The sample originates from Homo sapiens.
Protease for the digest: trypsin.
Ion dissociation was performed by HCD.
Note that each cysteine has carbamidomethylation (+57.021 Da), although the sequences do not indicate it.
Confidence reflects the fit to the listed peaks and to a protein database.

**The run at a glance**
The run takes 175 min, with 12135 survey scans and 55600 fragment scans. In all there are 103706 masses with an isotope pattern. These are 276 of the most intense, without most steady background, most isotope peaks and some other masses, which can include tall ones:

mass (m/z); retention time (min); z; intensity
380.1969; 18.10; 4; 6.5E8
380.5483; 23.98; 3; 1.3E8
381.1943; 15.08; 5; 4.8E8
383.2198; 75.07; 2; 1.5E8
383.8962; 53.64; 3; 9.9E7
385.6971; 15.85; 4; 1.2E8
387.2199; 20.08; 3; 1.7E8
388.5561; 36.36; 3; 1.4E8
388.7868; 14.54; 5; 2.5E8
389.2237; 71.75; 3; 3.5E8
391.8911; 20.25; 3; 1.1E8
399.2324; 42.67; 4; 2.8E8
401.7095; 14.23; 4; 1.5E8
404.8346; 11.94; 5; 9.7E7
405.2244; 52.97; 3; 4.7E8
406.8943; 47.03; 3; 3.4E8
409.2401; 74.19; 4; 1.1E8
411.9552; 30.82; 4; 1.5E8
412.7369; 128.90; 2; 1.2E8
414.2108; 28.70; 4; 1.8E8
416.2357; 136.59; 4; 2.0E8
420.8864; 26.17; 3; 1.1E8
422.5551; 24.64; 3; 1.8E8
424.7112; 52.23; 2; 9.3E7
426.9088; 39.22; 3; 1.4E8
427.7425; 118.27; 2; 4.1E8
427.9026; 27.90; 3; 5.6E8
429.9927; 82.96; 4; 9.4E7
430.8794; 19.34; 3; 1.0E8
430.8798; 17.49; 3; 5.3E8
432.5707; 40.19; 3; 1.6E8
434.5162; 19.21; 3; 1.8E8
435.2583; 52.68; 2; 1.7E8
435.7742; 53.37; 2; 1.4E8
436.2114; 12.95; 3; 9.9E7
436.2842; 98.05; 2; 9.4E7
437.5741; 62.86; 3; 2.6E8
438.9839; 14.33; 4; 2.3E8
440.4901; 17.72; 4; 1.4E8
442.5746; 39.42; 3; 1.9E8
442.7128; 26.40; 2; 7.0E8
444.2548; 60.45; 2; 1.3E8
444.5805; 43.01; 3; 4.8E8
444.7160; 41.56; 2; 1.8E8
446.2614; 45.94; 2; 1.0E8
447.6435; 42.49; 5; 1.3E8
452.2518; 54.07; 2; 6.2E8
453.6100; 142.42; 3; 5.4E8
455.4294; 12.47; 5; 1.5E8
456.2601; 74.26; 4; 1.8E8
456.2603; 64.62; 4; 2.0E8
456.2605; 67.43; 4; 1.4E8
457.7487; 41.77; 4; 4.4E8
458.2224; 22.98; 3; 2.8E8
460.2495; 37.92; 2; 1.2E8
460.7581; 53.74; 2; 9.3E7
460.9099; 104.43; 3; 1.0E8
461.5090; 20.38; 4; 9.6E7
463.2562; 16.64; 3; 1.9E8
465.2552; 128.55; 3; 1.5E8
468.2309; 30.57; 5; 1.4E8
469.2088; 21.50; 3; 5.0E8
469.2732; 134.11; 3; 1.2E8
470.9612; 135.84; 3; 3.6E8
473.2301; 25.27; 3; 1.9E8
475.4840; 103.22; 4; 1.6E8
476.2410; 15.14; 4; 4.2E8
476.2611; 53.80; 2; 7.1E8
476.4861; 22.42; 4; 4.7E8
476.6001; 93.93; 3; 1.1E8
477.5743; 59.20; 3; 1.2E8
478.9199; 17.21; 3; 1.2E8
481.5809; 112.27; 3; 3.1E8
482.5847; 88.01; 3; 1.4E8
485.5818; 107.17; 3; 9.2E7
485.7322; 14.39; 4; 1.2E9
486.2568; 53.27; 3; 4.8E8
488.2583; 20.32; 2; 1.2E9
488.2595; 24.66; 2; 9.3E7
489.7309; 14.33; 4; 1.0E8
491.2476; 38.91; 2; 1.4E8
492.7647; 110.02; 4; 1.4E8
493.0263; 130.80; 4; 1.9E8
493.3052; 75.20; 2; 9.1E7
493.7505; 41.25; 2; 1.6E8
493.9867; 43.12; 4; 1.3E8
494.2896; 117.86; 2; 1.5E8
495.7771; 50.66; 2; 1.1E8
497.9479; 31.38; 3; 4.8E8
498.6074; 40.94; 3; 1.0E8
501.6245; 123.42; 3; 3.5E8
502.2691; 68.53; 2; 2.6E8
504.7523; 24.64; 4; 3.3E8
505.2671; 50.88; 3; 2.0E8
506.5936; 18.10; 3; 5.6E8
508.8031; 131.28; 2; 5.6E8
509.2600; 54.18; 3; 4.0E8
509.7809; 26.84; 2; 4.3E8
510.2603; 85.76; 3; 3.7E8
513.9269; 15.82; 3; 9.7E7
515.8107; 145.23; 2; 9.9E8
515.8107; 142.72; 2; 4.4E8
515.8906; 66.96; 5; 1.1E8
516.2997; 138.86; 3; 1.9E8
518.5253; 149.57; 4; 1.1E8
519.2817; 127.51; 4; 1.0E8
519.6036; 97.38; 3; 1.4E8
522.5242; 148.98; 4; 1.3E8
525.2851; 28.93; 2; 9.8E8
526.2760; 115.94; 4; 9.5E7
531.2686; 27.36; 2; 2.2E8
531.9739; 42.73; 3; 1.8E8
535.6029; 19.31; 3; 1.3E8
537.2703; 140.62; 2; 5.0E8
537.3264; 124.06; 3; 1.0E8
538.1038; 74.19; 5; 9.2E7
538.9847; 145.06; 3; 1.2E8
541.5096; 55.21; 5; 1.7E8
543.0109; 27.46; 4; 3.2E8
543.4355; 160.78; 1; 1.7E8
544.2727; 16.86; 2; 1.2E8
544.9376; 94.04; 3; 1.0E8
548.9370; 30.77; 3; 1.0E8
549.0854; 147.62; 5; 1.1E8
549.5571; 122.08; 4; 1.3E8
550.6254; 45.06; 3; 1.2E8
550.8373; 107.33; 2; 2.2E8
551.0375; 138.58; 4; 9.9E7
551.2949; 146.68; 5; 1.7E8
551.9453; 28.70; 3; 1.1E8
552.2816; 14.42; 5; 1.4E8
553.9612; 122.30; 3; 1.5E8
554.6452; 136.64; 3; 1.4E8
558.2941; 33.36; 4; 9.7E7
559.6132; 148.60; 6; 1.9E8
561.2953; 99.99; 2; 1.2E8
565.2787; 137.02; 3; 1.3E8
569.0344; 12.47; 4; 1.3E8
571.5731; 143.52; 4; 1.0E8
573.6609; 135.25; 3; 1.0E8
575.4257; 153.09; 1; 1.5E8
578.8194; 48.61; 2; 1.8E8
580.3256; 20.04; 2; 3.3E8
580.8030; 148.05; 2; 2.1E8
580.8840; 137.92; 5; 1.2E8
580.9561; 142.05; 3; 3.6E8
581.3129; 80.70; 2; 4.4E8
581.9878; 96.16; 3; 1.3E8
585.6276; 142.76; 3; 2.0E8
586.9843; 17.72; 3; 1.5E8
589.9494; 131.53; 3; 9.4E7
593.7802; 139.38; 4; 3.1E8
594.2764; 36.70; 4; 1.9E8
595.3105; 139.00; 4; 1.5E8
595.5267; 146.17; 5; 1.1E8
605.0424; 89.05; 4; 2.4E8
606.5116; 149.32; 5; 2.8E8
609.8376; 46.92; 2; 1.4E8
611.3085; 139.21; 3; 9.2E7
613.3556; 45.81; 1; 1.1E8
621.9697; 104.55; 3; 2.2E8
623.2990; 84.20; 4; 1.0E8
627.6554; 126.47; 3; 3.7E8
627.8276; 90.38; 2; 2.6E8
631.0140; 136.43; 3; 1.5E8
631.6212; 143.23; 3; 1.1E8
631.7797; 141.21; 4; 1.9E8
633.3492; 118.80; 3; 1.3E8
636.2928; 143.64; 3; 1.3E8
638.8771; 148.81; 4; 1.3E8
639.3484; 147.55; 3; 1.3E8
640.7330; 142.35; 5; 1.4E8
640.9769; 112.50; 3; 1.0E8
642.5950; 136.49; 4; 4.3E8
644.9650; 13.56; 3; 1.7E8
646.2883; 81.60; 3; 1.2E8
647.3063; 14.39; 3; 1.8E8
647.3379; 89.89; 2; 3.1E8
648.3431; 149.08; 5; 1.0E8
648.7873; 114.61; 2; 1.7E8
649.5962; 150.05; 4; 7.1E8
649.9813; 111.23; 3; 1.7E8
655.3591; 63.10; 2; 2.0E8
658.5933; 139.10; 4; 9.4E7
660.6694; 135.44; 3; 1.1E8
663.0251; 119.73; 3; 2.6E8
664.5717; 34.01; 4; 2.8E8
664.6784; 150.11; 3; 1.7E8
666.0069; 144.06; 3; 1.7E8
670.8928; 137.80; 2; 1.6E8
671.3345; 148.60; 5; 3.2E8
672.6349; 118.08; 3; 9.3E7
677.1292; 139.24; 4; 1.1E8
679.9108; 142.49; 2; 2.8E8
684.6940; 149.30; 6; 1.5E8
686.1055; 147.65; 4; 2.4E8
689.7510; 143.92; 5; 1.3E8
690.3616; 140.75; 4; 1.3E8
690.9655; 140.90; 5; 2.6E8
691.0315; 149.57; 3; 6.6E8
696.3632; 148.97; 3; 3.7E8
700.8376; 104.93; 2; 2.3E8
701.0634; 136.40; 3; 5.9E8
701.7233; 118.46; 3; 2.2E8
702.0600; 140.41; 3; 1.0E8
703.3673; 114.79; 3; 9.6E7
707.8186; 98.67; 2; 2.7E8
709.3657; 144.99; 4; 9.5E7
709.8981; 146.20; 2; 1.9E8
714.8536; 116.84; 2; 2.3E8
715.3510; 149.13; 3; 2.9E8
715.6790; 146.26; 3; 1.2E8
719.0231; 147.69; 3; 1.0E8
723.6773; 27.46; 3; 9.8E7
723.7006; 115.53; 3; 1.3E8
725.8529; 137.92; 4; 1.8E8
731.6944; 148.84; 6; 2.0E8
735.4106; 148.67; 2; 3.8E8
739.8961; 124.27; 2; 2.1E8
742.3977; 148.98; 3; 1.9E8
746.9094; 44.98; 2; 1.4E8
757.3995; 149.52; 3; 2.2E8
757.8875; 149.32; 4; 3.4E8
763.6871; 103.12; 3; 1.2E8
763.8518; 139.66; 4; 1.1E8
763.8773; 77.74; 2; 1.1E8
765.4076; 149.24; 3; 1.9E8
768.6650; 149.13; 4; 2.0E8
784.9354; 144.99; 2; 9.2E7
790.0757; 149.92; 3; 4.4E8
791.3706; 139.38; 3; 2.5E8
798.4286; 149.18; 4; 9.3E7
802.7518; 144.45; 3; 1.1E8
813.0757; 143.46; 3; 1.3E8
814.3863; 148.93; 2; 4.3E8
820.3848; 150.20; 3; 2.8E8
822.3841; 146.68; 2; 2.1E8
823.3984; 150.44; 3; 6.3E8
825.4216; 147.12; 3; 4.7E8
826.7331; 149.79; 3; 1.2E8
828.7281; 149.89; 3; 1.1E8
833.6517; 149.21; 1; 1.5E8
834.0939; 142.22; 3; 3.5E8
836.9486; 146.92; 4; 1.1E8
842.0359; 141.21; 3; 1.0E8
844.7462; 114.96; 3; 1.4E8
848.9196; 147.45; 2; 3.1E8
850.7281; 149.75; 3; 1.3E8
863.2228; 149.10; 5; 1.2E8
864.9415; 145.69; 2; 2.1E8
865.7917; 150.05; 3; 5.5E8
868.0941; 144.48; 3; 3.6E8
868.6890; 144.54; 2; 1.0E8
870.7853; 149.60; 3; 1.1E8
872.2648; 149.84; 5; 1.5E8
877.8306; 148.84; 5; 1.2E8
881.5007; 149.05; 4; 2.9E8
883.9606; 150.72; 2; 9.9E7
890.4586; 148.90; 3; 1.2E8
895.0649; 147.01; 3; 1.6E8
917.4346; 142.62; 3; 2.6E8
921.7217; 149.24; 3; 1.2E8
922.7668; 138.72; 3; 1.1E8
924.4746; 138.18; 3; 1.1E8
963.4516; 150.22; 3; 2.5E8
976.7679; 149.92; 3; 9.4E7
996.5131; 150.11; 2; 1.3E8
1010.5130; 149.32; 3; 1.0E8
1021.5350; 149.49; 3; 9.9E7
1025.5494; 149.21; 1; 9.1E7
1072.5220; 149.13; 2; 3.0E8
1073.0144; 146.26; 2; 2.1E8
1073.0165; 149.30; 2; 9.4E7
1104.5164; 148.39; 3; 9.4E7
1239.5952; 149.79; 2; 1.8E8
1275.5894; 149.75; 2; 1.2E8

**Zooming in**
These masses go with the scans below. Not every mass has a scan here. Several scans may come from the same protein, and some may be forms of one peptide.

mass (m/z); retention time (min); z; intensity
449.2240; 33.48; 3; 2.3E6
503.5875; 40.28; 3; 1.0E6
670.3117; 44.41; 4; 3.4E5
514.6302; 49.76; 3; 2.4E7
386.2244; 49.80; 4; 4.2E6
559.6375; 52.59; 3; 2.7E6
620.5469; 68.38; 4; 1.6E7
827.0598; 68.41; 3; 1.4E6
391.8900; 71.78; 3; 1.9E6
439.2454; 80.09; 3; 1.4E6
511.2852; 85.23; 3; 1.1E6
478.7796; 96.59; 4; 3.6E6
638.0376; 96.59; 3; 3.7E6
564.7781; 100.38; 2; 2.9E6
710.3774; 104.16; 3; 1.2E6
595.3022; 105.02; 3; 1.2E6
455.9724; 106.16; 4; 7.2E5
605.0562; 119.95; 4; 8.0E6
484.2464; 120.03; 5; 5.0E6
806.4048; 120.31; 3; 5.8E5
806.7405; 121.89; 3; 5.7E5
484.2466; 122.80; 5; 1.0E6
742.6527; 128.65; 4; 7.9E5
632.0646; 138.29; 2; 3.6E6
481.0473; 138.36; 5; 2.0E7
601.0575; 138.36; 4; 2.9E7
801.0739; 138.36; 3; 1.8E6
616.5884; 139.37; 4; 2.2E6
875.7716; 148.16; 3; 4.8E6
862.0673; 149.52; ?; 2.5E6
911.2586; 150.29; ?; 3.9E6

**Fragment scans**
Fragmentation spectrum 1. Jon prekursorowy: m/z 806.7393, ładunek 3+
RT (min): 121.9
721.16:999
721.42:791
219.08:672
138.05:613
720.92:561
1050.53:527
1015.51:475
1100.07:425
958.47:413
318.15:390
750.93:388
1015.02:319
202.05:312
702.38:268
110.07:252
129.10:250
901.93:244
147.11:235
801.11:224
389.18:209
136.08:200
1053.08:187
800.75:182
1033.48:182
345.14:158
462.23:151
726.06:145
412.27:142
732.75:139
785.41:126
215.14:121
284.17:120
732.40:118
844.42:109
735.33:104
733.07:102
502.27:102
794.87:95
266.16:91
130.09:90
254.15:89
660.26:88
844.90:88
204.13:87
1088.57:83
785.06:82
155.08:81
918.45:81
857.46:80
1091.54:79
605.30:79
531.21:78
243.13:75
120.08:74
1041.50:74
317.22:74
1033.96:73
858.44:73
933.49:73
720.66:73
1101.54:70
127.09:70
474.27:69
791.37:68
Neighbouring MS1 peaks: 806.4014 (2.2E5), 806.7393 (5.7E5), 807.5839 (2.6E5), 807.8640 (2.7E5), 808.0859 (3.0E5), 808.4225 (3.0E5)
Fragment matches: y1 (147.11), y2 (284.17), y3 (412.27), y14(2+) (844.42), y15(2+) (901.93), y16(2+) (958.47), y17(2+) (1015.02), y18(2+) (1050.53), y19(2+) (1100.07), b2 (219.08), b3 (318.15), b4 (389.18), b5 (502.27), y1-H2O (129.10), y1-NH3 (130.09), y2-H2O (266.16), y19-NH3(2+) (1091.54), b2-CH4SO (155.08), b3-CH4SO (254.15), a5 (474.27), Imm-H (110.07), Imm-F (120.08), Imm-Y (136.08), y17(2+) iso1 (1015.51)
Best candidate: AM[Oxidation]VALIDVFHQYSGREGDKHK at M+1
Confidence in the match: near certain
From: Protein S100-B (S100B, P04271)

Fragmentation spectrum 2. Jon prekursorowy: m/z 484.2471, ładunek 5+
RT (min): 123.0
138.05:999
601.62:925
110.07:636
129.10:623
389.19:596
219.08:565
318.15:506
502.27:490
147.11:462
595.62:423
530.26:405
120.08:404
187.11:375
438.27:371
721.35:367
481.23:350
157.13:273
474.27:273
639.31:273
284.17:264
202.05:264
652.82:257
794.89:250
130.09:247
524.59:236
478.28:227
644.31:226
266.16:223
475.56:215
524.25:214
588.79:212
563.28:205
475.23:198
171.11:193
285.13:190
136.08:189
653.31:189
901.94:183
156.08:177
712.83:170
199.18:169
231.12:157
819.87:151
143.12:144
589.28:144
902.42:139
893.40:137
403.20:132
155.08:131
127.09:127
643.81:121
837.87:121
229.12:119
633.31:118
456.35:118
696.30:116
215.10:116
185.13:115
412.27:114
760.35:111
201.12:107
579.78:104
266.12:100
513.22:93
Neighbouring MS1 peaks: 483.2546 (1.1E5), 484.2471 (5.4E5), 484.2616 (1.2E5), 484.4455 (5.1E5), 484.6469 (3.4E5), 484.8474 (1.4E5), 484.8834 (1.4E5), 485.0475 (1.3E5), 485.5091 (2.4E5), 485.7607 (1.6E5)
Fragment matches: y1 (147.11), y2 (284.17), y3 (412.27), y10(2+) (588.79), y11(2+) (652.82), y12(2+) (721.35), y12(3+) (481.23), y13(2+) (794.89), y13(3+) (530.26), y14(3+) (563.28), y15(2+) (901.94), y15(3+) (601.62), b2 (219.08), b3 (318.15), b4 (389.19), b5 (502.27), y1-H2O (129.10), y1-NH3 (130.09), y2-H2O (266.16), y11-H2O(2+) (643.81), y12-NH3(2+) (712.83), b2-CH4SO (155.08), b5-CH4SO (438.27), a5 (474.27), int. VA-CO (143.12), int. AL-CO (157.13), int. VA (171.11), int. AL (185.13), int. DV-CO (187.11), int. ID-CO (201.12), int. DV (215.10), int. ID (229.12), int. HQ (266.12), int. FH (285.13), Imm-H (110.07), Imm-F (120.08), Imm-Y (136.08)
Best candidate: AM[Oxidation]VALIDVFHQYSGREGDKHK
Confidence in the match: near certain
From: Protein S100-B (S100B, P04271)

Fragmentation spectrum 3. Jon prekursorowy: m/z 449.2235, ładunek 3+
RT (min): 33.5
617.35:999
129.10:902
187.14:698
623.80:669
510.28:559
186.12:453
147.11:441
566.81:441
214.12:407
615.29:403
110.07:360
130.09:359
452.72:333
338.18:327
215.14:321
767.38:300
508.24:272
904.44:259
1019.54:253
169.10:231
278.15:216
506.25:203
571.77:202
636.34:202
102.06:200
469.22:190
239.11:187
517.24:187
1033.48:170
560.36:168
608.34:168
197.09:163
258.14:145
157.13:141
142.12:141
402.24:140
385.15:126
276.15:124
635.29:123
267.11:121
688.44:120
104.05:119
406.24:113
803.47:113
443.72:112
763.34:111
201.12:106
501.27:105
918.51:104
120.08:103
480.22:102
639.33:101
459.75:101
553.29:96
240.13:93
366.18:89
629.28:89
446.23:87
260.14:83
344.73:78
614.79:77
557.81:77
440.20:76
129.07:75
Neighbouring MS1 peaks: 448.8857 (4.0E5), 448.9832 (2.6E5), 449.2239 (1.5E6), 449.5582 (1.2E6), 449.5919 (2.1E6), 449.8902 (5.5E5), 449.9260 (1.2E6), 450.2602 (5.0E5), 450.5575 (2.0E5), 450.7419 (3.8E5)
Fragment matches: y1 (147.11), y2 (278.15), y3 (406.24), y5 (636.34), y6 (767.38), y7 (904.44), y7(2+) (452.72), y8 (1033.48), y8(2+) (517.24), y10(2+) (623.80), b2 (214.12), y1-H2O (129.10), y1-NH3 (130.09), y2-H2O (260.14), y7-H2O(2+) (443.72), y8-H2O(2+) (508.24), y10-H2O(2+) (614.79), y10-NH3(2+) (615.29), b2-NH3 (197.09), a2 (186.12), int. VEH (366.18), int. NVEH (480.22), Imm-E (102.06), Imm-M (104.05), Imm-H (110.07)
Best candidate: VNVEHMTEKMK
Confidence in the match: near certain
From: ATP-dependent 6-phosphofructokinase, liver type (PFKL, P17858)

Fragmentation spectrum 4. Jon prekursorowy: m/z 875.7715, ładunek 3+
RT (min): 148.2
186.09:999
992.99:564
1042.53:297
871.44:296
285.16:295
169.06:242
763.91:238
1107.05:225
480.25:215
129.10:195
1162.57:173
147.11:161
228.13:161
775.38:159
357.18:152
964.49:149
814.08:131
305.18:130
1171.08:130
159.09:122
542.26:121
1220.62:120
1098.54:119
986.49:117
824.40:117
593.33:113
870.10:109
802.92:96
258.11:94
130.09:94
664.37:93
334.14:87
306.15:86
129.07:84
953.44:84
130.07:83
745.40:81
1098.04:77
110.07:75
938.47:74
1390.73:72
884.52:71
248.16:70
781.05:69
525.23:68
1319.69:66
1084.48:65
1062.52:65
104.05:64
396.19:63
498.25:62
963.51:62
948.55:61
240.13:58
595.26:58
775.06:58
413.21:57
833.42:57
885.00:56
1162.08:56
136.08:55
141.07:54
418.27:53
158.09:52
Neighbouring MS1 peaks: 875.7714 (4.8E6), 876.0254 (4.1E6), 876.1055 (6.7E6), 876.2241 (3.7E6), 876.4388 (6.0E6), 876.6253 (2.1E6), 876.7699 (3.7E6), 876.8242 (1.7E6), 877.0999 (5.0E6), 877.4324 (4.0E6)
Fragment matches: y1 (147.11), y2 (248.16), y3 (305.18), y4 (418.27), y10 (963.51), y13 (1319.69), y14 (1390.73), y15(2+) (745.40), y16(2+) (802.92), y17(2+) (871.44), y18(2+) (964.49), y19(2+) (992.99), y20(2+) (1042.53), y21(2+) (1107.05), y22(2+) (1171.08), y22(3+) (781.05), y23(2+) (1220.62), y23(3+) (814.08), b2 (186.09), b3 (285.16), b4 (413.21), b5 (542.26), b17(2+) (938.47), y1-H2O (129.10), y1-NH3 (130.09), y21-H2O(2+) (1098.04), y21-NH3(2+) (1098.54), y22-H2O(2+) (1162.08), y22-NH3(2+) (1162.57), b2-NH3 (169.06), b4-NH3 (396.19), b5-NH3 (525.23), b19-H2O(2+) (986.49), a2 (158.09), prec-NH3(3+) (870.10), int. AG (129.07), int. QV (228.13), int. QE (258.11), int. VQE (357.18), Imm-M (104.05), Imm-H (110.07), Imm-W (159.09)
Best candidate: GQVQEVGWHDVAGWLGRGGSMLGTK
Confidence in the match: near certain
From: ATP-dependent 6-phosphofructokinase, liver type (PFKL, P17858)

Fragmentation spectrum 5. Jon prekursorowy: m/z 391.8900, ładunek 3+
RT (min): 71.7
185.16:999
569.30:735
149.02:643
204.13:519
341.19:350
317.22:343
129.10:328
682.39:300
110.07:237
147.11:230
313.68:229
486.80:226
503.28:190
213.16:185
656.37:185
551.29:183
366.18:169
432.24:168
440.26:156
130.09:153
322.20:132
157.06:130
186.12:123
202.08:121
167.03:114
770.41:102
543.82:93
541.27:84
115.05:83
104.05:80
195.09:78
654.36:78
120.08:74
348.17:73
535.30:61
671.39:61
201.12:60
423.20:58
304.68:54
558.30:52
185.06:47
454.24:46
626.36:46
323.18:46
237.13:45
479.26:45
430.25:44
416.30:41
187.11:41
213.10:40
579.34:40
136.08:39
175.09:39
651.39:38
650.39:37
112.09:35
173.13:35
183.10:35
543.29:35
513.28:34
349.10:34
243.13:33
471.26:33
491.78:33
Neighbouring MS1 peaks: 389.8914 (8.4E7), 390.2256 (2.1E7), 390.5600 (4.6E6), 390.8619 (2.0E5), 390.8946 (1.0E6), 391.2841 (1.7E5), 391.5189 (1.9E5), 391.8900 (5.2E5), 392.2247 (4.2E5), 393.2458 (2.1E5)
Fragment matches: y1 (147.11), y2 (204.13), y3 (317.22), y4 (432.24), y5 (503.28), y8(2+) (430.25), y9(2+) (486.80), y10(2+) (543.82), b2 (202.08), b4 (471.26), b5 (558.30), b6 (671.39), y1-H2O (129.10), y1-NH3 (130.09), y2-H2O (186.12), y2-NH3 (187.11), y10-NH3(2+) (535.30), b2-NH3 (185.06), b4-NH3 (454.24), b5-NH3 (541.27), b6-NH3 (654.36), Imm-R-NH3 (112.09)
Best candidate: SNLRSLADIGK
Confidence in the match: near certain
From: Electrogenic sodium bicarbonate cotransporter 1 (SLC4A4, Q9Y6R1)

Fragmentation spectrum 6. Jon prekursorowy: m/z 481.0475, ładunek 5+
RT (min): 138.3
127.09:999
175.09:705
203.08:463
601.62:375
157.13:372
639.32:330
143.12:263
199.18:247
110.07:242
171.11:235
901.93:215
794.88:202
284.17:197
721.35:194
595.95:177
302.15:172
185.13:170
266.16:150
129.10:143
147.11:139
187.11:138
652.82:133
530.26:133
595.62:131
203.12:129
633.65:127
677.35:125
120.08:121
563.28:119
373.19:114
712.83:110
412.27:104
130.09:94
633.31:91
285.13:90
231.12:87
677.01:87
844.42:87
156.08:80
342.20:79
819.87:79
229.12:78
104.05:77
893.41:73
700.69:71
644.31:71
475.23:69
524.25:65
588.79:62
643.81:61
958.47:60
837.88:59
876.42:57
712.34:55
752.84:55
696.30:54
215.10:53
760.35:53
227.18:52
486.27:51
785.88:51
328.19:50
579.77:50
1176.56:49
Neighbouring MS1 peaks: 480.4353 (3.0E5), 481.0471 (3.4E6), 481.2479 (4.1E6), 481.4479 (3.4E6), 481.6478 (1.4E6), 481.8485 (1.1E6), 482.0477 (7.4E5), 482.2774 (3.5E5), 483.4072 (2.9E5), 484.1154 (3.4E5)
Relative to scan 2, this peptide measures about 16.00 Da lighter. The peaks in common include that scan's y10(2+), y11(2+), y12(2+), y13(2+), y13(3+), y14(3+), y15(2+) and y15(3+). Shifted by that mass: that scan's b2 to 203.08, b3 to 302.15, b4 to 373.19, b5 to 486.27.
Fragment matches: y1 (147.11), y2 (284.17), y3 (412.27), y10(2+) (588.79), y11(2+) (652.82), y12(2+) (721.35), y13(2+) (794.88), y13(3+) (530.26), y14(2+) (844.42), y14(3+) (563.28), y15(2+) (901.93), y15(3+) (601.62), y16(2+) (958.47), y16(3+) (639.32), y17(3+) (677.01), y18(3+) (700.69), b2 (203.08), b3 (302.15), b4 (373.19), b5 (486.27), y1-H2O (129.10), y1-NH3 (130.09), y2-H2O (266.16), y11-H2O(2+) (643.81), y11-NH3(2+) (644.31), y12-H2O(2+) (712.34), y12-NH3(2+) (712.83), y13-H2O(2+) (785.88), y15-NH3(2+) (893.41), a2 (175.09), int. VA-CO (143.12), int. AL-CO (157.13), int. VA (171.11), int. AL (185.13), int. DV-CO (187.11), int. LI-CO (199.18), int. DV (215.10), int. LI (227.18), int. ID (229.12), int. FH (285.13), int. IDV (328.19), int. LID (342.20), Imm-M (104.05), Imm-H (110.07), Imm-F (120.08), y17(3+) iso1 (677.35)
Best candidate: AMVALIDVFHQYSGREGDKHK
Confidence in the match: near certain
From: Protein S100-B (S100B, P04271)

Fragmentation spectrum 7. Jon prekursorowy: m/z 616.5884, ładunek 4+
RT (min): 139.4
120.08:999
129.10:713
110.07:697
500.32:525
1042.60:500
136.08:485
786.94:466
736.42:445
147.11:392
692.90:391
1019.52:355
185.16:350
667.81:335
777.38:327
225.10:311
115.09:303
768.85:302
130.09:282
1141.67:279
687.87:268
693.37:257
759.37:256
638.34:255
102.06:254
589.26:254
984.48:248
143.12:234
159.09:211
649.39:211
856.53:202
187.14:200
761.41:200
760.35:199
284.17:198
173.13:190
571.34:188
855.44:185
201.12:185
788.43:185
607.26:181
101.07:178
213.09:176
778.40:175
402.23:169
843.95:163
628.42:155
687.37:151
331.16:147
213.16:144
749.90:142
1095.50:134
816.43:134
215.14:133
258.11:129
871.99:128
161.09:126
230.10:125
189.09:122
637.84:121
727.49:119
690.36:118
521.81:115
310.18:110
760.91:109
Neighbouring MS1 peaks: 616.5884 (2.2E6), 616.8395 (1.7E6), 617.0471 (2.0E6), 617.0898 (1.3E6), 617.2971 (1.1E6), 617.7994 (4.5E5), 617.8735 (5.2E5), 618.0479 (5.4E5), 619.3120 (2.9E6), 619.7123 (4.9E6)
Fragment matches: y1 (147.11), y4 (500.32), y5 (628.42), y6 (727.49), y7 (856.53), y8 (1042.60), y8(2+) (521.81), y9 (1141.67), y9(2+) (571.34), y11(2+) (649.39), y12(2+) (692.90), y13(2+) (736.42), y14(2+) (786.94), y16(2+) (871.99), b2 (258.11), b7 (777.38), y1-H2O (129.10), y1-NH3 (130.09), b5-H2O (589.26), b7-H2O (759.37), b7-NH3 (760.35), a1 (101.07), int. SSGV (331.16), Imm-E (102.06), Imm-Y (136.08), Imm-W (159.09)
Best candidate: QEVSYIGITSSGVVWEVKPKQK at M+1
Confidence in the match: near certain
From: Intermembrane lipid transfer protein VPS13C (VPS13C, Q709C8)

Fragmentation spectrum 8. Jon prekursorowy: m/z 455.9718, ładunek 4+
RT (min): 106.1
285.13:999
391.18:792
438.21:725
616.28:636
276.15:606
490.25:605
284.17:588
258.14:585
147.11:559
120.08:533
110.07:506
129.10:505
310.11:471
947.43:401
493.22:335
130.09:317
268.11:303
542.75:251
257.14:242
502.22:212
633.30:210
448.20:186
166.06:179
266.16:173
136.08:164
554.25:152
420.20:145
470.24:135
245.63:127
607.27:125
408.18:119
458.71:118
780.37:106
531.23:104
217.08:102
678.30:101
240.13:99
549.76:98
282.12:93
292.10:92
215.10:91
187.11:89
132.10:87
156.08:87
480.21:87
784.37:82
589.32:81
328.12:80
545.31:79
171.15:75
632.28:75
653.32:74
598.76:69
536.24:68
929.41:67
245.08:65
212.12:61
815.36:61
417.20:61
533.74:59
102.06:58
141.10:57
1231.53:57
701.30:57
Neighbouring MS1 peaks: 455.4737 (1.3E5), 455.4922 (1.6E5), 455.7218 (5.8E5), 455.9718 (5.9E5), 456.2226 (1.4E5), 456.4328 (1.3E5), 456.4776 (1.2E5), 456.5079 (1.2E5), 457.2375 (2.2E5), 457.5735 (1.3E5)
Fragment matches: y1 (147.11), y2 (276.15), y3 (391.18), y4 (490.25), y4(2+) (245.63), y5 (589.32), b2 (285.13), b3 (448.20), b5 (678.30), b6 (815.36), b6(2+) (408.18), b7(2+) (458.71), b8(2+) (502.22), b10(2+) (616.28), y1-H2O (129.10), y1-NH3 (130.09), y2-H2O (258.14), b8-H2O(2+) (493.22), b9-H2O(2+) (549.76), b10-H2O(2+) (607.27), a2 (257.14), a3 (420.20), int. DV-CO (187.11), int. DV (215.10), int. DE-CO (217.08), int. DE (245.08), int. TSLD (417.20), Imm-E (102.06), Imm-H (110.07), Imm-F (120.08), Imm-Y (136.08)
Best candidate: FHYMVHTSLDVVDEK at M+1
Confidence in the match: near certain
From: Trafficking protein particle complex subunit 2-like protein (TRAPPC2L, Q9UL33)

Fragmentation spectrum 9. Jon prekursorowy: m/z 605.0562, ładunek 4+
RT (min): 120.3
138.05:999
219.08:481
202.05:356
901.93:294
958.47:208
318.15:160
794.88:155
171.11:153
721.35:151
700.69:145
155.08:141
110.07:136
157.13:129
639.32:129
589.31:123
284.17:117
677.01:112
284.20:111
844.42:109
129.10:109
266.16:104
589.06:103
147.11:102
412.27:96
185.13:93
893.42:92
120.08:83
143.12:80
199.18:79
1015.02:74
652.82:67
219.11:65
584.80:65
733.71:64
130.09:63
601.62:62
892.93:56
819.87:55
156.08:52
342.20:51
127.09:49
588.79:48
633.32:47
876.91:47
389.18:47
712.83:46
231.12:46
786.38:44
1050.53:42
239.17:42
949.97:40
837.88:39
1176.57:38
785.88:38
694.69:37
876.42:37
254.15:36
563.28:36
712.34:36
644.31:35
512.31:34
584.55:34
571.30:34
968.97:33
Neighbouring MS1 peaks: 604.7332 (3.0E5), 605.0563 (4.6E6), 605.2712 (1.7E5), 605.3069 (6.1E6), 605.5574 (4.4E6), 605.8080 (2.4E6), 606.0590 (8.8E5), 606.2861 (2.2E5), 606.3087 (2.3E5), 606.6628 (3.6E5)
Same neutral mass as scan 2, in a different charge state, but 3 min earlier. The peaks in common include that scan's y3, y10(2+), y11(2+), y12(2+), y13(2+), y14(3+), y15(2+) and y15(3+).
Fragment matches: y1 (147.11), y2 (284.17), y3 (412.27), y10 (1176.57), y10(2+) (588.79), y11(2+) (652.82), y12(2+) (721.35), y13(2+) (794.88), y14(2+) (844.42), y14(3+) (563.28), y15(2+) (901.93), y15(3+) (601.62), y16(2+) (958.47), y16(3+) (639.32), y17(2+) (1015.02), y17(3+) (677.01), y18(2+) (1050.53), y18(3+) (700.69), y19(3+) (733.71), b2 (219.08), b3 (318.15), b4 (389.18), y1-H2O (129.10), y1-NH3 (130.09), y2-H2O (266.16), y11-NH3(2+) (644.31), y12-H2O(2+) (712.34), y12-NH3(2+) (712.83), y13-H2O(2+) (785.88), y13-NH3(2+) (786.38), y15-H2O(2+) (892.93), y15-NH3(2+) (893.42), y16-NH3(2+) (949.97), b2-CH4SO (155.08), b3-CH4SO (254.15), prec-CH4SO(4+) (589.06), int. VA-CO (143.12), int. AL-CO (157.13), int. VA (171.11), int. AL (185.13), int. VAL (284.20), int. LID (342.20), Imm-H (110.07), Imm-F (120.08), prec-CH4SO(4+) iso1 (589.31)
Best candidate: AM[Oxidation]VALIDVFHQYSGREGDKHK
Confidence in the match: near certain
From: Protein S100-B (S100B, P04271)

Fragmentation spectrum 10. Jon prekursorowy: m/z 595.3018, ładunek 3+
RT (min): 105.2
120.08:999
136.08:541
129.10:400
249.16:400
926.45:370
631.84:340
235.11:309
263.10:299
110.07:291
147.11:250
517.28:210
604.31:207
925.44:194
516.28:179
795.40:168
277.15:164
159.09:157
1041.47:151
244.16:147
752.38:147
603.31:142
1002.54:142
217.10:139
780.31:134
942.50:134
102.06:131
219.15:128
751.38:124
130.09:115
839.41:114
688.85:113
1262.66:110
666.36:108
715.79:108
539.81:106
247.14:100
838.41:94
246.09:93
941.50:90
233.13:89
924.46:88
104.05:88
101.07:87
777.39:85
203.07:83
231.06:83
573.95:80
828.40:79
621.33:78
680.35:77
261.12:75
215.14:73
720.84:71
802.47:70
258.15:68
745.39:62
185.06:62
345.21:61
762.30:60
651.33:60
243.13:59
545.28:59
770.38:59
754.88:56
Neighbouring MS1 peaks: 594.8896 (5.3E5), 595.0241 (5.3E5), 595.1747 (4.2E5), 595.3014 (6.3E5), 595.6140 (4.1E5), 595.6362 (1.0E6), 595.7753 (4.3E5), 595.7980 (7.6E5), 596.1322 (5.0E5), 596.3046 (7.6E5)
Fragment matches: y1 (147.11), y2 (244.16), y3 (345.21), y7 (802.47), y9 (1002.54), y11 (1262.66), y11(2+) (631.84), y12(2+) (688.85), b2 (277.15), y1-H2O (129.10), y1-NH3 (130.09), a2 (249.16), Imm-E (102.06), Imm-M (104.05), Imm-Y (136.08)
Best candidate: LYMNPYAESELKTPK
Confidence in the match: near certain
From: Intermembrane lipid transfer protein VPS13C (VPS13C, Q709C8)

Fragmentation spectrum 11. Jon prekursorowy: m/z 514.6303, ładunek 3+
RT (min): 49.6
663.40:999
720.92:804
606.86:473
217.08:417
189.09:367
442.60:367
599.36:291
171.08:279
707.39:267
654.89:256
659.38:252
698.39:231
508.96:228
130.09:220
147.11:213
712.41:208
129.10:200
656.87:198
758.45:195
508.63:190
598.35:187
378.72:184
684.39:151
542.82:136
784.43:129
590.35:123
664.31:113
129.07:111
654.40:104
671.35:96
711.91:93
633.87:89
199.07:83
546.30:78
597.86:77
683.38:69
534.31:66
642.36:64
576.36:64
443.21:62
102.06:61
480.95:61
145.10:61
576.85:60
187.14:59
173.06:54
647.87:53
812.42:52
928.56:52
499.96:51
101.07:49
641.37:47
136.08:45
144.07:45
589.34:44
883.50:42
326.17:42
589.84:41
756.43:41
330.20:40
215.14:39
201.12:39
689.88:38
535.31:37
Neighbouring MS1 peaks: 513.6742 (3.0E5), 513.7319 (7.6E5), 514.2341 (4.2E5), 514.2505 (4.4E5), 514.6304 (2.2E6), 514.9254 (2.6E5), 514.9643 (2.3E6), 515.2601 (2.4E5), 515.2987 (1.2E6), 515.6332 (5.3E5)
Fragment matches: y1 (147.11), y4 (546.30), y5 (659.38), y5(2+) (330.20), y6 (758.45), y8 (928.56), y10(2+) (606.86), y11(2+) (663.40), y11(3+) (442.60), y12(2+) (720.92), y12(3+) (480.95), b2 (217.08), b6 (671.35), b7 (784.43), b8 (883.50), b10(2+) (576.85), b11(2+) (633.87), b12(2+) (698.39), y1-H2O (129.10), y1-NH3 (130.09), y5-H2O (641.37), y5-NH3 (642.36), y10-H2O(2+) (597.86), y10-NH3(2+) (598.35), y11-H2O(2+) (654.40), y11-NH3(2+) (654.89), y12-H2O(2+) (711.91), y12-NH3(2+) (712.41), b2-H2O (199.07), a2 (189.09), a7 (756.43), prec-H2O(3+) (508.63), prec-NH3(3+) (508.96), Imm-Q (101.07), Imm-E (102.06)
Best candidate: TDIQRGLVLRNEK
Confidence in the match: near certain
From: ATP-dependent 6-phosphofructokinase, liver type (PFKL, P17858)

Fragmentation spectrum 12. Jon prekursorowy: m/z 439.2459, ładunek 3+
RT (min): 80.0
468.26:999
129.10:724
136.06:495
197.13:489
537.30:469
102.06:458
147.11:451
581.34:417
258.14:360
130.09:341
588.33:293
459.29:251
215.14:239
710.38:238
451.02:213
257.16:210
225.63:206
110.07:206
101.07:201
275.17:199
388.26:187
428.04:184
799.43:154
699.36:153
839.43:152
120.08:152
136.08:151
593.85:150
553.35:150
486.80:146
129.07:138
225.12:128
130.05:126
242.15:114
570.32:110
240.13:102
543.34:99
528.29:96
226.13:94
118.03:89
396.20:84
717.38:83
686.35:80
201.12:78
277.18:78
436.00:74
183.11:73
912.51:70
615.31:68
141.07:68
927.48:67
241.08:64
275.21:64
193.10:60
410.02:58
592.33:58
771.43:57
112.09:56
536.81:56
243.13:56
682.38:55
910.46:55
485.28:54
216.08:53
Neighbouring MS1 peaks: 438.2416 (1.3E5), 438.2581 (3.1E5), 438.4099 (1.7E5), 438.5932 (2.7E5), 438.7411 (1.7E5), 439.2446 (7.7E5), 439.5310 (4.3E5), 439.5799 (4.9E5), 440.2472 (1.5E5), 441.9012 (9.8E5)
Fragment matches: y1 (147.11), y2 (275.17), y3 (388.26), y4 (459.29), y5 (588.33), y6 (717.38), y9(2+) (537.30), b2 (243.13), y1-H2O (129.10), y1-NH3 (130.09), y2-H2O (257.16), y2-NH3 (258.14), y5-H2O (570.32), y6-H2O (699.36), y9-H2O(2+) (528.29), b2-H2O (225.12), b4-H2O (468.26), b5-H2O (581.34), b6-H2O (710.38), b7-H2O (839.43), b8-H2O (910.46), a1 (102.06), a2 (215.14), int. LS-H2O (183.11), int. LS (201.12), int. LQ (242.15), Imm-Q (101.07), Imm-R-NH3 (112.09)
Best candidate: ELSRIEEALQK
Confidence in the match: near certain
From: Intermembrane lipid transfer protein VPS13C (VPS13C, Q709C8)

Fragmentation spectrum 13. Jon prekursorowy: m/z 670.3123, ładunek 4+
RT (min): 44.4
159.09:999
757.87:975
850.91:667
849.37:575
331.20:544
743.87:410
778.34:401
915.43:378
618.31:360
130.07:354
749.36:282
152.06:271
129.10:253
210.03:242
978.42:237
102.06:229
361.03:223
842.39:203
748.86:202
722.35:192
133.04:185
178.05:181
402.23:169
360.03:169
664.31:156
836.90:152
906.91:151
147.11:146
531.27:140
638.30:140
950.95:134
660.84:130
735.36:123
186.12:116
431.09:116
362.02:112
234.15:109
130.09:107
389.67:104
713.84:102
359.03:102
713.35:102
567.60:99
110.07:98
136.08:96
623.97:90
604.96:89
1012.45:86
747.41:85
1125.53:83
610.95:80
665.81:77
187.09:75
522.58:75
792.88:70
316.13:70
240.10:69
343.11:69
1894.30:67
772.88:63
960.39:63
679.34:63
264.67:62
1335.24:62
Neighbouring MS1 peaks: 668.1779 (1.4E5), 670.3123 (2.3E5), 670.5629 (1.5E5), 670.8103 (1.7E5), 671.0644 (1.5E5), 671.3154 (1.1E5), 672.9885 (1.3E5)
Fragment matches: y1 (147.11), y2 (234.15), y3 (331.20), y4 (402.23), y5 (531.27), y6 (618.31), y7 (778.34), y7(2+) (389.67), y8 (849.37), y9 (978.42), y25(4+) (638.30), b15(2+) (722.35), b16(2+) (757.87), b17(2+) (850.91), b17(3+) (567.60), b18(2+) (915.43), b19(2+) (950.95), y1-H2O (129.10), y1-NH3 (130.09), b2-H2O (240.10), b15-H2O(2+) (713.35), b15-NH3(2+) (713.84), b16-H2O(2+) (748.86), b16-NH3(2+) (749.36), b17-NH3(2+) (842.39), b18-NH3(2+) (906.91), prec-H2O(4+) (665.81), int. WE (316.13), Imm-E (102.06), Imm-C(cam) (133.04), Imm-W (159.09)
Best candidate: QESGRAGVRPSSSGSAWEACSEAPSK
Confidence in the match: very likely
From: General transcription factor 3C polypeptide 1 (GTF3C1, Q12789)

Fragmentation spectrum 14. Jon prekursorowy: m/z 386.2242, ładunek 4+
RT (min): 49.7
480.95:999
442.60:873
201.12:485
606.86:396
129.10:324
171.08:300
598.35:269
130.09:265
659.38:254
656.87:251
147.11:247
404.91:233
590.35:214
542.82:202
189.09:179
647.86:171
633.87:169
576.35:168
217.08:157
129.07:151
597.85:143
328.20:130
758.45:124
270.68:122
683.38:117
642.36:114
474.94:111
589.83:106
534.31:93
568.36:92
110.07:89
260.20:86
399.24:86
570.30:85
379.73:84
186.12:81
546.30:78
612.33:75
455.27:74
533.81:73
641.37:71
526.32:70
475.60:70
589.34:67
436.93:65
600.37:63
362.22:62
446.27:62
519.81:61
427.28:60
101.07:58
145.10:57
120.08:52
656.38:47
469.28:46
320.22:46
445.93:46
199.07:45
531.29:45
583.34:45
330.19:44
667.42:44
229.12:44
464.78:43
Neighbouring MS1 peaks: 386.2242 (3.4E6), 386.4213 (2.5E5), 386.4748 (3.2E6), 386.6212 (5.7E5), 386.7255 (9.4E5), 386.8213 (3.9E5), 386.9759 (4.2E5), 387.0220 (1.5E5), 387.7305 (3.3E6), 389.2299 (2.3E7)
Same neutral mass as scan 11, in a different charge state and at about the same time. Recurring here: that scan's y1, y4, y5, y5(2+), y6, y10(2+), y11(3+) and y12(3+).
Fragment matches: y1 (147.11), y4 (546.30), y5 (659.38), y5(2+) (330.19), y6 (758.45), y6(2+) (379.73), y8(2+) (464.78), y9(3+) (362.22), y10(2+) (606.86), y10(3+) (404.91), y11(3+) (442.60), y12(3+) (480.95), b2 (217.08), b11(2+) (633.87), y1-H2O (129.10), y1-NH3 (130.09), y5-H2O (641.37), y5-NH3 (642.36), y9-NH3(2+) (534.31), y10-H2O(2+) (597.85), y10-NH3(2+) (598.35), b2-H2O (199.07), a2 (189.09), int. DI-CO (201.12), int. DI (229.12), int. IQRG (455.27), Imm-Q (101.07)
Best candidate: TDIQRGLVLRNEK
Confidence in the match: near certain
From: ATP-dependent 6-phosphofructokinase, liver type (PFKL, P17858)

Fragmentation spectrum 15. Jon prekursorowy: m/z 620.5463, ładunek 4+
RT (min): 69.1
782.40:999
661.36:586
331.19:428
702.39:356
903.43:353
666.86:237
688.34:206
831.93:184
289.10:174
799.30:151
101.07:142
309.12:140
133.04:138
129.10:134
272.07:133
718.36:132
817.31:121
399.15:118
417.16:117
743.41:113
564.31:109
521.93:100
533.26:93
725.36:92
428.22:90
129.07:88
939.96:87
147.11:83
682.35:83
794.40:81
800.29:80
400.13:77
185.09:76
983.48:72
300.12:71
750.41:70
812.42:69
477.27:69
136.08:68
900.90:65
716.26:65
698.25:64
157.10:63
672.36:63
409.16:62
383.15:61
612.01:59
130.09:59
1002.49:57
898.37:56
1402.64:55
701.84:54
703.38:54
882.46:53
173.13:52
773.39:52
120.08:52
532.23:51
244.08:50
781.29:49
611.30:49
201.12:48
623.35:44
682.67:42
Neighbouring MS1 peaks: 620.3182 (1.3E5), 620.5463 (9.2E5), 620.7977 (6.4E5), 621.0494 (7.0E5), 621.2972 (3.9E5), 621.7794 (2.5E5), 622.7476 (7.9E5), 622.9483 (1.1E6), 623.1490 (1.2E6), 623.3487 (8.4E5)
Fragment matches: y1 (147.11), y4 (477.27), y5 (564.31), y6 (661.36), y6(2+) (331.19), y11(2+) (623.35), y12(2+) (666.86), y13(2+) (702.39), y14(2+) (782.40), y14(3+) (521.93), y15(2+) (831.93), y16(2+) (882.46), y17(2+) (939.96), y18(2+) (983.48), y19(3+) (688.34), b2 (289.10), b3 (417.16), b6 (716.26), b7 (817.31), y1-H2O (129.10), y1-NH3 (130.09), y14-H2O(2+) (773.39), b2-NH3 (272.07), b3-H2O (399.15), b3-NH3 (400.13), b6-H2O (698.25), b7-H2O (799.30), b7-NH3 (800.29), b8-H2O (898.37), b16-H2O(2+) (900.90), a1 (101.07), int. PS-CO (157.10), int. TV-CO (173.13), int. PS (185.09), int. TV (201.12), int. PSD (300.12), Imm-C(cam) (133.04)
Best candidate: QCQPSDTVCASVRITDPSSSRK
Confidence in the match: near certain
From: Lymphocyte antigen 6H (LY6H, O94772)

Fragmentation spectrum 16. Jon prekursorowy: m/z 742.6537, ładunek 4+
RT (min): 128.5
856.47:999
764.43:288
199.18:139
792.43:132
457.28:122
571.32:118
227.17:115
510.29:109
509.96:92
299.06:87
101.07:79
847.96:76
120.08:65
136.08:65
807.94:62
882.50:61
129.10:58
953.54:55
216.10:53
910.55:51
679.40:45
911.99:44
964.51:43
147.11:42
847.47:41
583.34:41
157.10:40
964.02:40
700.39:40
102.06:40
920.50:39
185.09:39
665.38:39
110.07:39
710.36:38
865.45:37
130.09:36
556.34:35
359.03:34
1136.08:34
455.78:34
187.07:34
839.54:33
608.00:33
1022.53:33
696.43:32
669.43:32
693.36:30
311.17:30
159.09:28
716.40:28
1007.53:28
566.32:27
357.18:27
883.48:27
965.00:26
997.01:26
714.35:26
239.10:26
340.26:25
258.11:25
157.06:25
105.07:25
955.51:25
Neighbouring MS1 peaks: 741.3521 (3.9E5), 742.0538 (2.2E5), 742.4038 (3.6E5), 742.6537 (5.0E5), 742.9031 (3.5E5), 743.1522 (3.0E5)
Fragment matches: y1 (147.11), y11(2+) (665.38), y13(2+) (764.43), y13(3+) (509.96), y14(2+) (807.94), y15(2+) (856.47), y15(3+) (571.32), y16(2+) (920.50), y17(2+) (964.02), y18(2+) (1007.53), y21(2+) (1136.08), b2 (227.17), b3 (340.26), b5 (583.34), b6 (696.43), b8 (882.50), b9 (953.54), y1-H2O (129.10), y1-NH3 (130.09), y15-H2O(2+) (847.47), y15-NH3(2+) (847.96), y16-NH3(2+) (911.99), y17-NH3(2+) (955.51), b5-NH3 (566.32), b6-NH3 (679.40), a2 (199.18), int. PS-CO (157.10), int. PS (185.09), int. GE (187.07), int. SQ (216.10), int. QE (258.11), int. LEN (357.18), Imm-Q (101.07), Imm-E (102.06), y13(3+) iso1 (510.29)
Best candidate: ILLENLGEASSQPSPTQSVQETVRVRK at M+1
Confidence in the match: near certain
From: Intermembrane lipid transfer protein VPS13C (VPS13C, Q709C8)

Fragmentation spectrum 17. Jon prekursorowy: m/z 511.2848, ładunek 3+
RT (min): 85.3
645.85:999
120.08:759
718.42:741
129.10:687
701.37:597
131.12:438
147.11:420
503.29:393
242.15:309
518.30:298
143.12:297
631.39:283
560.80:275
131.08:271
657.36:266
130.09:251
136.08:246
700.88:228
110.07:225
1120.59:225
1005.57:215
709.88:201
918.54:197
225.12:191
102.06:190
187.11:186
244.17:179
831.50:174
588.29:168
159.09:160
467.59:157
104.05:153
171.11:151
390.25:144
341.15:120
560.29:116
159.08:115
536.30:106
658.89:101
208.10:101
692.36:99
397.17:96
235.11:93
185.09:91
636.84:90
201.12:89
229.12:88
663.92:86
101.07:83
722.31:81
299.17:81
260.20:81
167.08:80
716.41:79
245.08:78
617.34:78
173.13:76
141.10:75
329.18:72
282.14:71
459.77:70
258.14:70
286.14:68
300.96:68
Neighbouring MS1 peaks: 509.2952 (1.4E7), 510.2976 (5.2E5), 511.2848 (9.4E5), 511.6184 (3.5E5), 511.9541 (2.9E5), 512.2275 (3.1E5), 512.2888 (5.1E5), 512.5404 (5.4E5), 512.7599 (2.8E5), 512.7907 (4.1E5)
Fragment matches: y1 (147.11), y3 (390.25), y4 (518.30), y5 (631.39), y6 (718.42), y7 (831.50), y8 (918.54), y8(2+) (459.77), y9 (1005.57), y9(2+) (503.29), y10 (1120.59), y10(2+) (560.80), y11(2+) (617.34), y12(2+) (645.85), y13(2+) (709.88), b2 (242.15), b3 (299.17), y1-H2O (129.10), y1-NH3 (130.09), y12-H2O(2+) (636.84), y13-H2O(2+) (700.88), y13-NH3(2+) (701.37), b2-NH3 (225.12), b3-NH3 (282.14), int. GL-CO (143.12), int. GL (171.11), int. SL-CO (173.13), int. SL (201.12), int. LD (229.12), int. GLD (286.14), int. SLQ (329.18), Imm-Q (101.07)
Best candidate: IQGLDSSLSLQSRK
Confidence in the match: near certain
From: Intermembrane lipid transfer protein VPS13C (VPS13C, Q709C8)

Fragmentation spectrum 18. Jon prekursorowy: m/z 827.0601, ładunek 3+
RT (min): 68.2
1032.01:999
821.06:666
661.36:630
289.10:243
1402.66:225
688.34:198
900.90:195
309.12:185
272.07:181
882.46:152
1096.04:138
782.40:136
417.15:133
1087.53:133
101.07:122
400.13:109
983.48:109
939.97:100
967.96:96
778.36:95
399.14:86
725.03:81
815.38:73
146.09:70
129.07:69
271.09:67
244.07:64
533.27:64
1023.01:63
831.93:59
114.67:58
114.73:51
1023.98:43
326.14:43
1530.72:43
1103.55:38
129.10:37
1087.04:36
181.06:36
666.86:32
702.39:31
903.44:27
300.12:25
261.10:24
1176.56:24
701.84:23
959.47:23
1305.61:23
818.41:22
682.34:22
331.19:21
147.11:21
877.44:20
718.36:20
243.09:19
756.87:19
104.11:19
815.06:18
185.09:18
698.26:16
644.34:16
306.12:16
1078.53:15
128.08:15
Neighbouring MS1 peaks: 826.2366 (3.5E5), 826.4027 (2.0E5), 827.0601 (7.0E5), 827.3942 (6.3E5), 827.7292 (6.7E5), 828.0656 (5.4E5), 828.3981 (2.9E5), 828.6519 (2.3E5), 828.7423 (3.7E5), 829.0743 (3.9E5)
Same neutral mass as scan 15, in a different charge state. The peaks in common include scan 15's y12(2+), y13(2+), y14(2+), y15(2+), y16(2+), y17(2+), y18(2+) and y19(3+).
Fragment matches: y1 (147.11), y6 (661.36), y6(2+) (331.19), y8 (877.44), y12(2+) (666.86), y13(2+) (702.39), y14(2+) (782.40), y15(2+) (831.93), y16(2+) (882.46), y17(2+) (939.97), y18(2+) (983.48), y19(2+) (1032.01), y19(3+) (688.34), y20(2+) (1096.04), b2 (289.10), b3 (417.15), y1-H2O (129.10), y6-NH3 (644.34), y19-H2O(2+) (1023.01), y20-H2O(2+) (1087.04), y20-NH3(2+) (1087.53), b2-H2O (271.09), b2-NH3 (272.07), b3-H2O (399.14), b3-NH3 (400.13), b6-H2O (698.26), b16-H2O(2+) (900.90), a1 (101.07), a2 (261.10), prec-H2O(3+) (821.06), int. PS (185.09), int. PSD (300.12)
Best candidate: QCQPSDTVCASVRITDPSSSRK
Confidence in the match: near certain
From: Lymphocyte antigen 6H (LY6H, O94772)

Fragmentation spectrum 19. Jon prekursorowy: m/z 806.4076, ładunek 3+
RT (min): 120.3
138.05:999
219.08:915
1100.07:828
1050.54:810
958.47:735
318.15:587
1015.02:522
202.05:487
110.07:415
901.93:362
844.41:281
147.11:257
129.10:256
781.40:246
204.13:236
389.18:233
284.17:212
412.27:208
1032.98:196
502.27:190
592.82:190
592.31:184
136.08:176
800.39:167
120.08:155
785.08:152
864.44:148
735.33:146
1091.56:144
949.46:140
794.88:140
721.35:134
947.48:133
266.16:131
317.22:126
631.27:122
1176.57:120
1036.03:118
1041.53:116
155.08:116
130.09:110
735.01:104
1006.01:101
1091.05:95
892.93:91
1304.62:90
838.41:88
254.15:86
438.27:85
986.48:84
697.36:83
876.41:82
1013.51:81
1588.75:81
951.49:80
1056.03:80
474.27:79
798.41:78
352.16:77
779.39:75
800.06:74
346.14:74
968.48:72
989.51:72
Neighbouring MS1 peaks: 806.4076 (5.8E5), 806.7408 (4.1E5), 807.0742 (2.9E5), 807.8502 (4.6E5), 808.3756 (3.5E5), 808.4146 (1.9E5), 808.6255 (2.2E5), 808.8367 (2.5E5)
The same neutral mass as scan 2, at another charge, but 3 min earlier. The peaks in common include scan 2's b4, b5, y1, y2, y3, y12(2+), y13(2+) and y15(2+).
Fragment matches: y1 (147.11), y2 (284.17), y3 (412.27), y9 (1013.51), y10 (1176.57), y11 (1304.62), y12(2+) (721.35), y13 (1588.75), y13(2+) (794.88), y14(2+) (844.41), y15(2+) (901.93), y16(2+) (958.47), y17(2+) (1015.02), y18(2+) (1050.54), y19(2+) (1100.07), b2 (219.08), b3 (318.15), b4 (389.18), b5 (502.27), y1-H2O (129.10), y1-NH3 (130.09), y2-H2O (266.16), y15-H2O(2+) (892.93), y16-H2O(2+) (949.46), y17-H2O(2+) (1006.01), y18-H2O(2+) (1041.53), y19-H2O(2+) (1091.05), y19-NH3(2+) (1091.56), b2-CH4SO (155.08), b3-CH4SO (254.15), b5-CH4SO (438.27), a5 (474.27), Imm-H (110.07), Imm-F (120.08), Imm-Y (136.08)
Best candidate: AM[Oxidation]VALIDVFHQYSGREGDKHK
Confidence in the match: near certain
From: Protein S100-B (S100B, P04271)

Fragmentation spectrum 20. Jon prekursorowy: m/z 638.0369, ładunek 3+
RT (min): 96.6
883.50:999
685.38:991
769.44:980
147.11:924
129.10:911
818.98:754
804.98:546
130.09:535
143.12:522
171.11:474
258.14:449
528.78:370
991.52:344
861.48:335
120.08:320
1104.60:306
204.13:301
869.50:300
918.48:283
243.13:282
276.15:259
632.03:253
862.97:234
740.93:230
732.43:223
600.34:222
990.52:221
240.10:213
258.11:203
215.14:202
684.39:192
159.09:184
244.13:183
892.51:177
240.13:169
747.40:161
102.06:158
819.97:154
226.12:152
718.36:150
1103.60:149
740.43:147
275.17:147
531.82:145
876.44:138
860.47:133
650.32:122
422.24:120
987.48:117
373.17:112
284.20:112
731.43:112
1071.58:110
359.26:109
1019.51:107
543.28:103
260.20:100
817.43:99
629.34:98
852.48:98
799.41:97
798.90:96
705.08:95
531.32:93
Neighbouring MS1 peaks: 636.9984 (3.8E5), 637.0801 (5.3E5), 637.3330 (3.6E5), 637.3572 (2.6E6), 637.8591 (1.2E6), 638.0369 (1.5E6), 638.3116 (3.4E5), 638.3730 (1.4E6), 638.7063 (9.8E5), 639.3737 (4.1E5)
Fragment matches: y1 (147.11), y2 (276.15), b11(2+) (528.78), b14(2+) (684.39), b15(2+) (740.93), b16(2+) (769.44), b17(2+) (818.98), b18(2+) (883.50), y1-H2O (129.10), y1-NH3 (130.09), y2-H2O (258.14), y14-NH3(2+) (740.43), prec-H2O(3+) (632.03), Imm-E (102.06)
Best candidate: GSTAVGVRGRDIVVLGVEK
Confidence in the match: very likely
From: Proteasome subunit alpha type-7 (PSMA7, O14818)

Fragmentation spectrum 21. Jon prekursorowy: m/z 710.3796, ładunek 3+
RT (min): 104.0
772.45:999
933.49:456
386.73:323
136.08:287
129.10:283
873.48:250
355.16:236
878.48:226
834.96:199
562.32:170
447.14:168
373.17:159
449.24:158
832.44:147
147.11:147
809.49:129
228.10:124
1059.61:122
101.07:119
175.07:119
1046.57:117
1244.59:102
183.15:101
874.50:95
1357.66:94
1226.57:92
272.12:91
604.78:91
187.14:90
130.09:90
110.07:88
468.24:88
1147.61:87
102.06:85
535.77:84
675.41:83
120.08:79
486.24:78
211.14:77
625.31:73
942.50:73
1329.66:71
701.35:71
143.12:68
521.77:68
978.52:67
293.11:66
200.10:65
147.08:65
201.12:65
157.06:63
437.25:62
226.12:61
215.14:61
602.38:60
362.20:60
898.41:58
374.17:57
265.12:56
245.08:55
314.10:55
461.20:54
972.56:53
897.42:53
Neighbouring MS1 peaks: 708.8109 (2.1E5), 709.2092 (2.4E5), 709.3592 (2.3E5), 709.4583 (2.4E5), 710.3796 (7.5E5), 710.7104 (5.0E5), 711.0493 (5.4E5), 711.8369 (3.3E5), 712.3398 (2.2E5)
Fragment matches: y1 (147.11), y4 (362.20), y5 (449.24), y6 (562.32), y7 (675.41), y8 (772.45), y8(2+) (386.73), y10 (972.56), y11 (1059.61), y16(2+) (834.96), y17(2+) (878.48), y18(2+) (942.50), b2 (175.07), b4 (374.17), b5 (461.20), b9(2+) (486.24), b10(2+) (535.77), b12 (1244.59), b13 (1357.66), y1-H2O (129.10), y1-NH3 (130.09), b2-H2O (157.06), b3-H2O (228.10), b12-H2O (1226.57), b16-NH3(2+) (832.44), a2 (147.08), int. IP-CO (183.15), int. AQ (200.10), int. SI (201.12), int. IP (211.14), Imm-Q (101.07), Imm-E (102.06)
Best candidate: SSAQSPERQVSSIPIISGGTK
Confidence in the match: near certain
From: Intermembrane lipid transfer protein VPS13C (VPS13C, Q709C8)

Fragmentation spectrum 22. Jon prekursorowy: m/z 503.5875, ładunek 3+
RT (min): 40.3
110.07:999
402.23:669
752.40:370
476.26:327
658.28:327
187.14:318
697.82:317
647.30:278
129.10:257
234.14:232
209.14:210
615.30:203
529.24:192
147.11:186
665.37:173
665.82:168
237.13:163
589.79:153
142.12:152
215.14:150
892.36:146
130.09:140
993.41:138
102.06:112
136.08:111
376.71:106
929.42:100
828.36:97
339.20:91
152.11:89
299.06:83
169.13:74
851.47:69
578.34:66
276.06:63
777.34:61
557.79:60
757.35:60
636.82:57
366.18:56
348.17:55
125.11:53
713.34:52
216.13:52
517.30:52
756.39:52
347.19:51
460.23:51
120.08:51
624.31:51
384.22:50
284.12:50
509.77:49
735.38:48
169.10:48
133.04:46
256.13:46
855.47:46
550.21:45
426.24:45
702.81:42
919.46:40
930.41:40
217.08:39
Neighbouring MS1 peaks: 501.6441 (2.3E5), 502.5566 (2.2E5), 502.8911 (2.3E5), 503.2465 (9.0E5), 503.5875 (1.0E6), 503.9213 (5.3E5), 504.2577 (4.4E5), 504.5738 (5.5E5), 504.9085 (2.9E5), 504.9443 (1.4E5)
Fragment matches: y1 (147.11), y4 (578.34), y5 (665.37), y6 (752.40), y6(2+) (376.71), y7 (851.47), y7(2+) (426.24), y10(2+) (636.82), b2 (237.13), b3 (366.18), b4 (529.24), b5 (658.28), b6 (757.35), y1-H2O (129.10), y1-NH3 (130.09), y6-NH3 (735.38), b3-H2O (348.17), a2 (209.14), Imm-E (102.06), Imm-H (110.07), Imm-F (120.08), Imm-Y (136.08)
Best candidate: HVEYEVSSQRFK
Confidence in the match: near certain
From: Sorting nexin-8 (SNX8, Q9Y5X2)

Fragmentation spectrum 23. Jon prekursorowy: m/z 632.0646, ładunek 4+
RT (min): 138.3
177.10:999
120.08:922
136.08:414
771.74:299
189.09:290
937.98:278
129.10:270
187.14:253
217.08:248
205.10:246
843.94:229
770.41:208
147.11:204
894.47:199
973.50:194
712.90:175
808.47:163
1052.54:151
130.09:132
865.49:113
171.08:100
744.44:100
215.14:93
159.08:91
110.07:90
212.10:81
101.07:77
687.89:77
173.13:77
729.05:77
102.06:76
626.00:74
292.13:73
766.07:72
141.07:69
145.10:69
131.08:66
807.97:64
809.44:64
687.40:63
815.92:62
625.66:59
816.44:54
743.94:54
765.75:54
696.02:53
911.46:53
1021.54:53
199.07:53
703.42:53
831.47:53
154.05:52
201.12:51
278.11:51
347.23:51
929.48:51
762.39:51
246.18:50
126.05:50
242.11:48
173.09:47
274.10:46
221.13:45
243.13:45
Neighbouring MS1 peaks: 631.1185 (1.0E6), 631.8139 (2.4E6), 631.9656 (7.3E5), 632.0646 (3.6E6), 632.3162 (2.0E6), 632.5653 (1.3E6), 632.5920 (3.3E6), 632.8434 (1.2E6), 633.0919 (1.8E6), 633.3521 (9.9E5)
Fragment matches: y1 (147.11), y2 (246.18), y3 (347.23), y12(2+) (712.90), y13(2+) (770.41), y14(2+) (843.94), y15(2+) (894.47), y16(2+) (937.98), y16(3+) (625.66), y17(2+) (973.50), y19(2+) (1052.54), b2 (205.10), b3 (292.13), y1-H2O (129.10), y1-NH3 (130.09), a2 (177.10), int. GT-CO (131.08), int. GT-H2O (141.07), int. TA-CO (145.10), int. GT (159.08), int. ST-H2O (171.08), int. TA (173.09), int. SL-CO (173.13), int. ST (189.09), int. SE-H2O (199.07), int. SL (201.12), int. SE (217.08), int. SEG (274.10), Imm-E (102.06), Imm-F (120.08), Imm-Y (136.08), y16(3+) iso1 (626.00)
Best candidate: GFSEGTASTFDYSLKDRAPFTVK at M+1
Confidence in the match: near certain
From: Intermembrane lipid transfer protein VPS13C (VPS13C, Q709C8)

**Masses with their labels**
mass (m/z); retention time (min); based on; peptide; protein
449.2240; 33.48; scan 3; VNVEHMTEKMK; PFKL
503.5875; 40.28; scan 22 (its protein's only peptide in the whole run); HVEYEVSSQRFK; SNX8 (rests on one peptide)
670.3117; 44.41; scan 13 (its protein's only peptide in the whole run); QESGRAGVRPSSSGSAWEACSEAPSK; GTF3C1 (rests on one peptide)
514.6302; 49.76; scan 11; TDIQRGLVLRNEK; PFKL
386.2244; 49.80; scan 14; TDIQRGLVLRNEK; PFKL
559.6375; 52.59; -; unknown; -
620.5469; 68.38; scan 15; QCQPSDTVCASVRITDPSSSRK; LY6H
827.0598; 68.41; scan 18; QCQPSDTVCASVRITDPSSSRK; LY6H
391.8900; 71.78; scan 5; SNLRSLADIGK; SLC4A4
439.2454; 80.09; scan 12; ELSRIEEALQK; VPS13C
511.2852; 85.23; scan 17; IQGLDSSLSLQSRK; VPS13C
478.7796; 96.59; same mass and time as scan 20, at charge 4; GSTAVGVRGRDIVVLGVEK; PSMA7
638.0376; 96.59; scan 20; GSTAVGVRGRDIVVLGVEK; PSMA7
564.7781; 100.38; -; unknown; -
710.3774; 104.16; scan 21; SSAQSPERQVSSIPIISGGTK; VPS13C
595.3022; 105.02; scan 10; LYMNPYAESELKTPK; VPS13C
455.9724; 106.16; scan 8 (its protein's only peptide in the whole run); FHYMVHTSLDVVDEK at M+1; TRAPPC2L (rests on one peptide)
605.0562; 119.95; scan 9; AM[Oxidation]VALIDVFHQYSGREGDKHK; S100B
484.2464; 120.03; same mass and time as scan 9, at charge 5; AM[Oxidation]VALIDVFHQYSGREGDKHK; S100B
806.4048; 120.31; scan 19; AM[Oxidation]VALIDVFHQYSGREGDKHK; S100B
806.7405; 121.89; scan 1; AM[Oxidation]VALIDVFHQYSGREGDKHK at M+1; S100B
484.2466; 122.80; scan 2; AM[Oxidation]VALIDVFHQYSGREGDKHK; S100B
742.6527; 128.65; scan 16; ILLENLGEASSQPSPTQSVQETVRVRK at M+1; VPS13C
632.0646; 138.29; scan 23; GFSEGTASTFDYSLKDRAPFTVK at M+1; VPS13C
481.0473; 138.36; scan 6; AMVALIDVFHQYSGREGDKHK; S100B
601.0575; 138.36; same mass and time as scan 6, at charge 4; AMVALIDVFHQYSGREGDKHK; S100B
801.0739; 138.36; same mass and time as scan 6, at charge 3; AMVALIDVFHQYSGREGDKHK; S100B
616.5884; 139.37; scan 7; QEVSYIGITSSGVVWEVKPKQK at M+1; VPS13C
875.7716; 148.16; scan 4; GQVQEVGWHDVAGWLGRGGSMLGTK; PFKL
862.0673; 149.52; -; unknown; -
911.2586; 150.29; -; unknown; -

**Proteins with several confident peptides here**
- Scans 3, 4, 11 and 14: 3 peptides of ATP-dependent 6-phosphofructokinase, liver type (PFKL, P17858). These scans cover residues 445-469 and 606-629 of its 780 residues.
- Scans 7, 10, 12, 16, 17, 21 and 23: 7 peptides of Intermembrane lipid transfer protein VPS13C (VPS13C, Q709C8). These scans cover residues 114-124, 305-319, 838-858, 1109-1122, 1881-1907, 2405-2427 and 3105-3126 of its 3753 residues.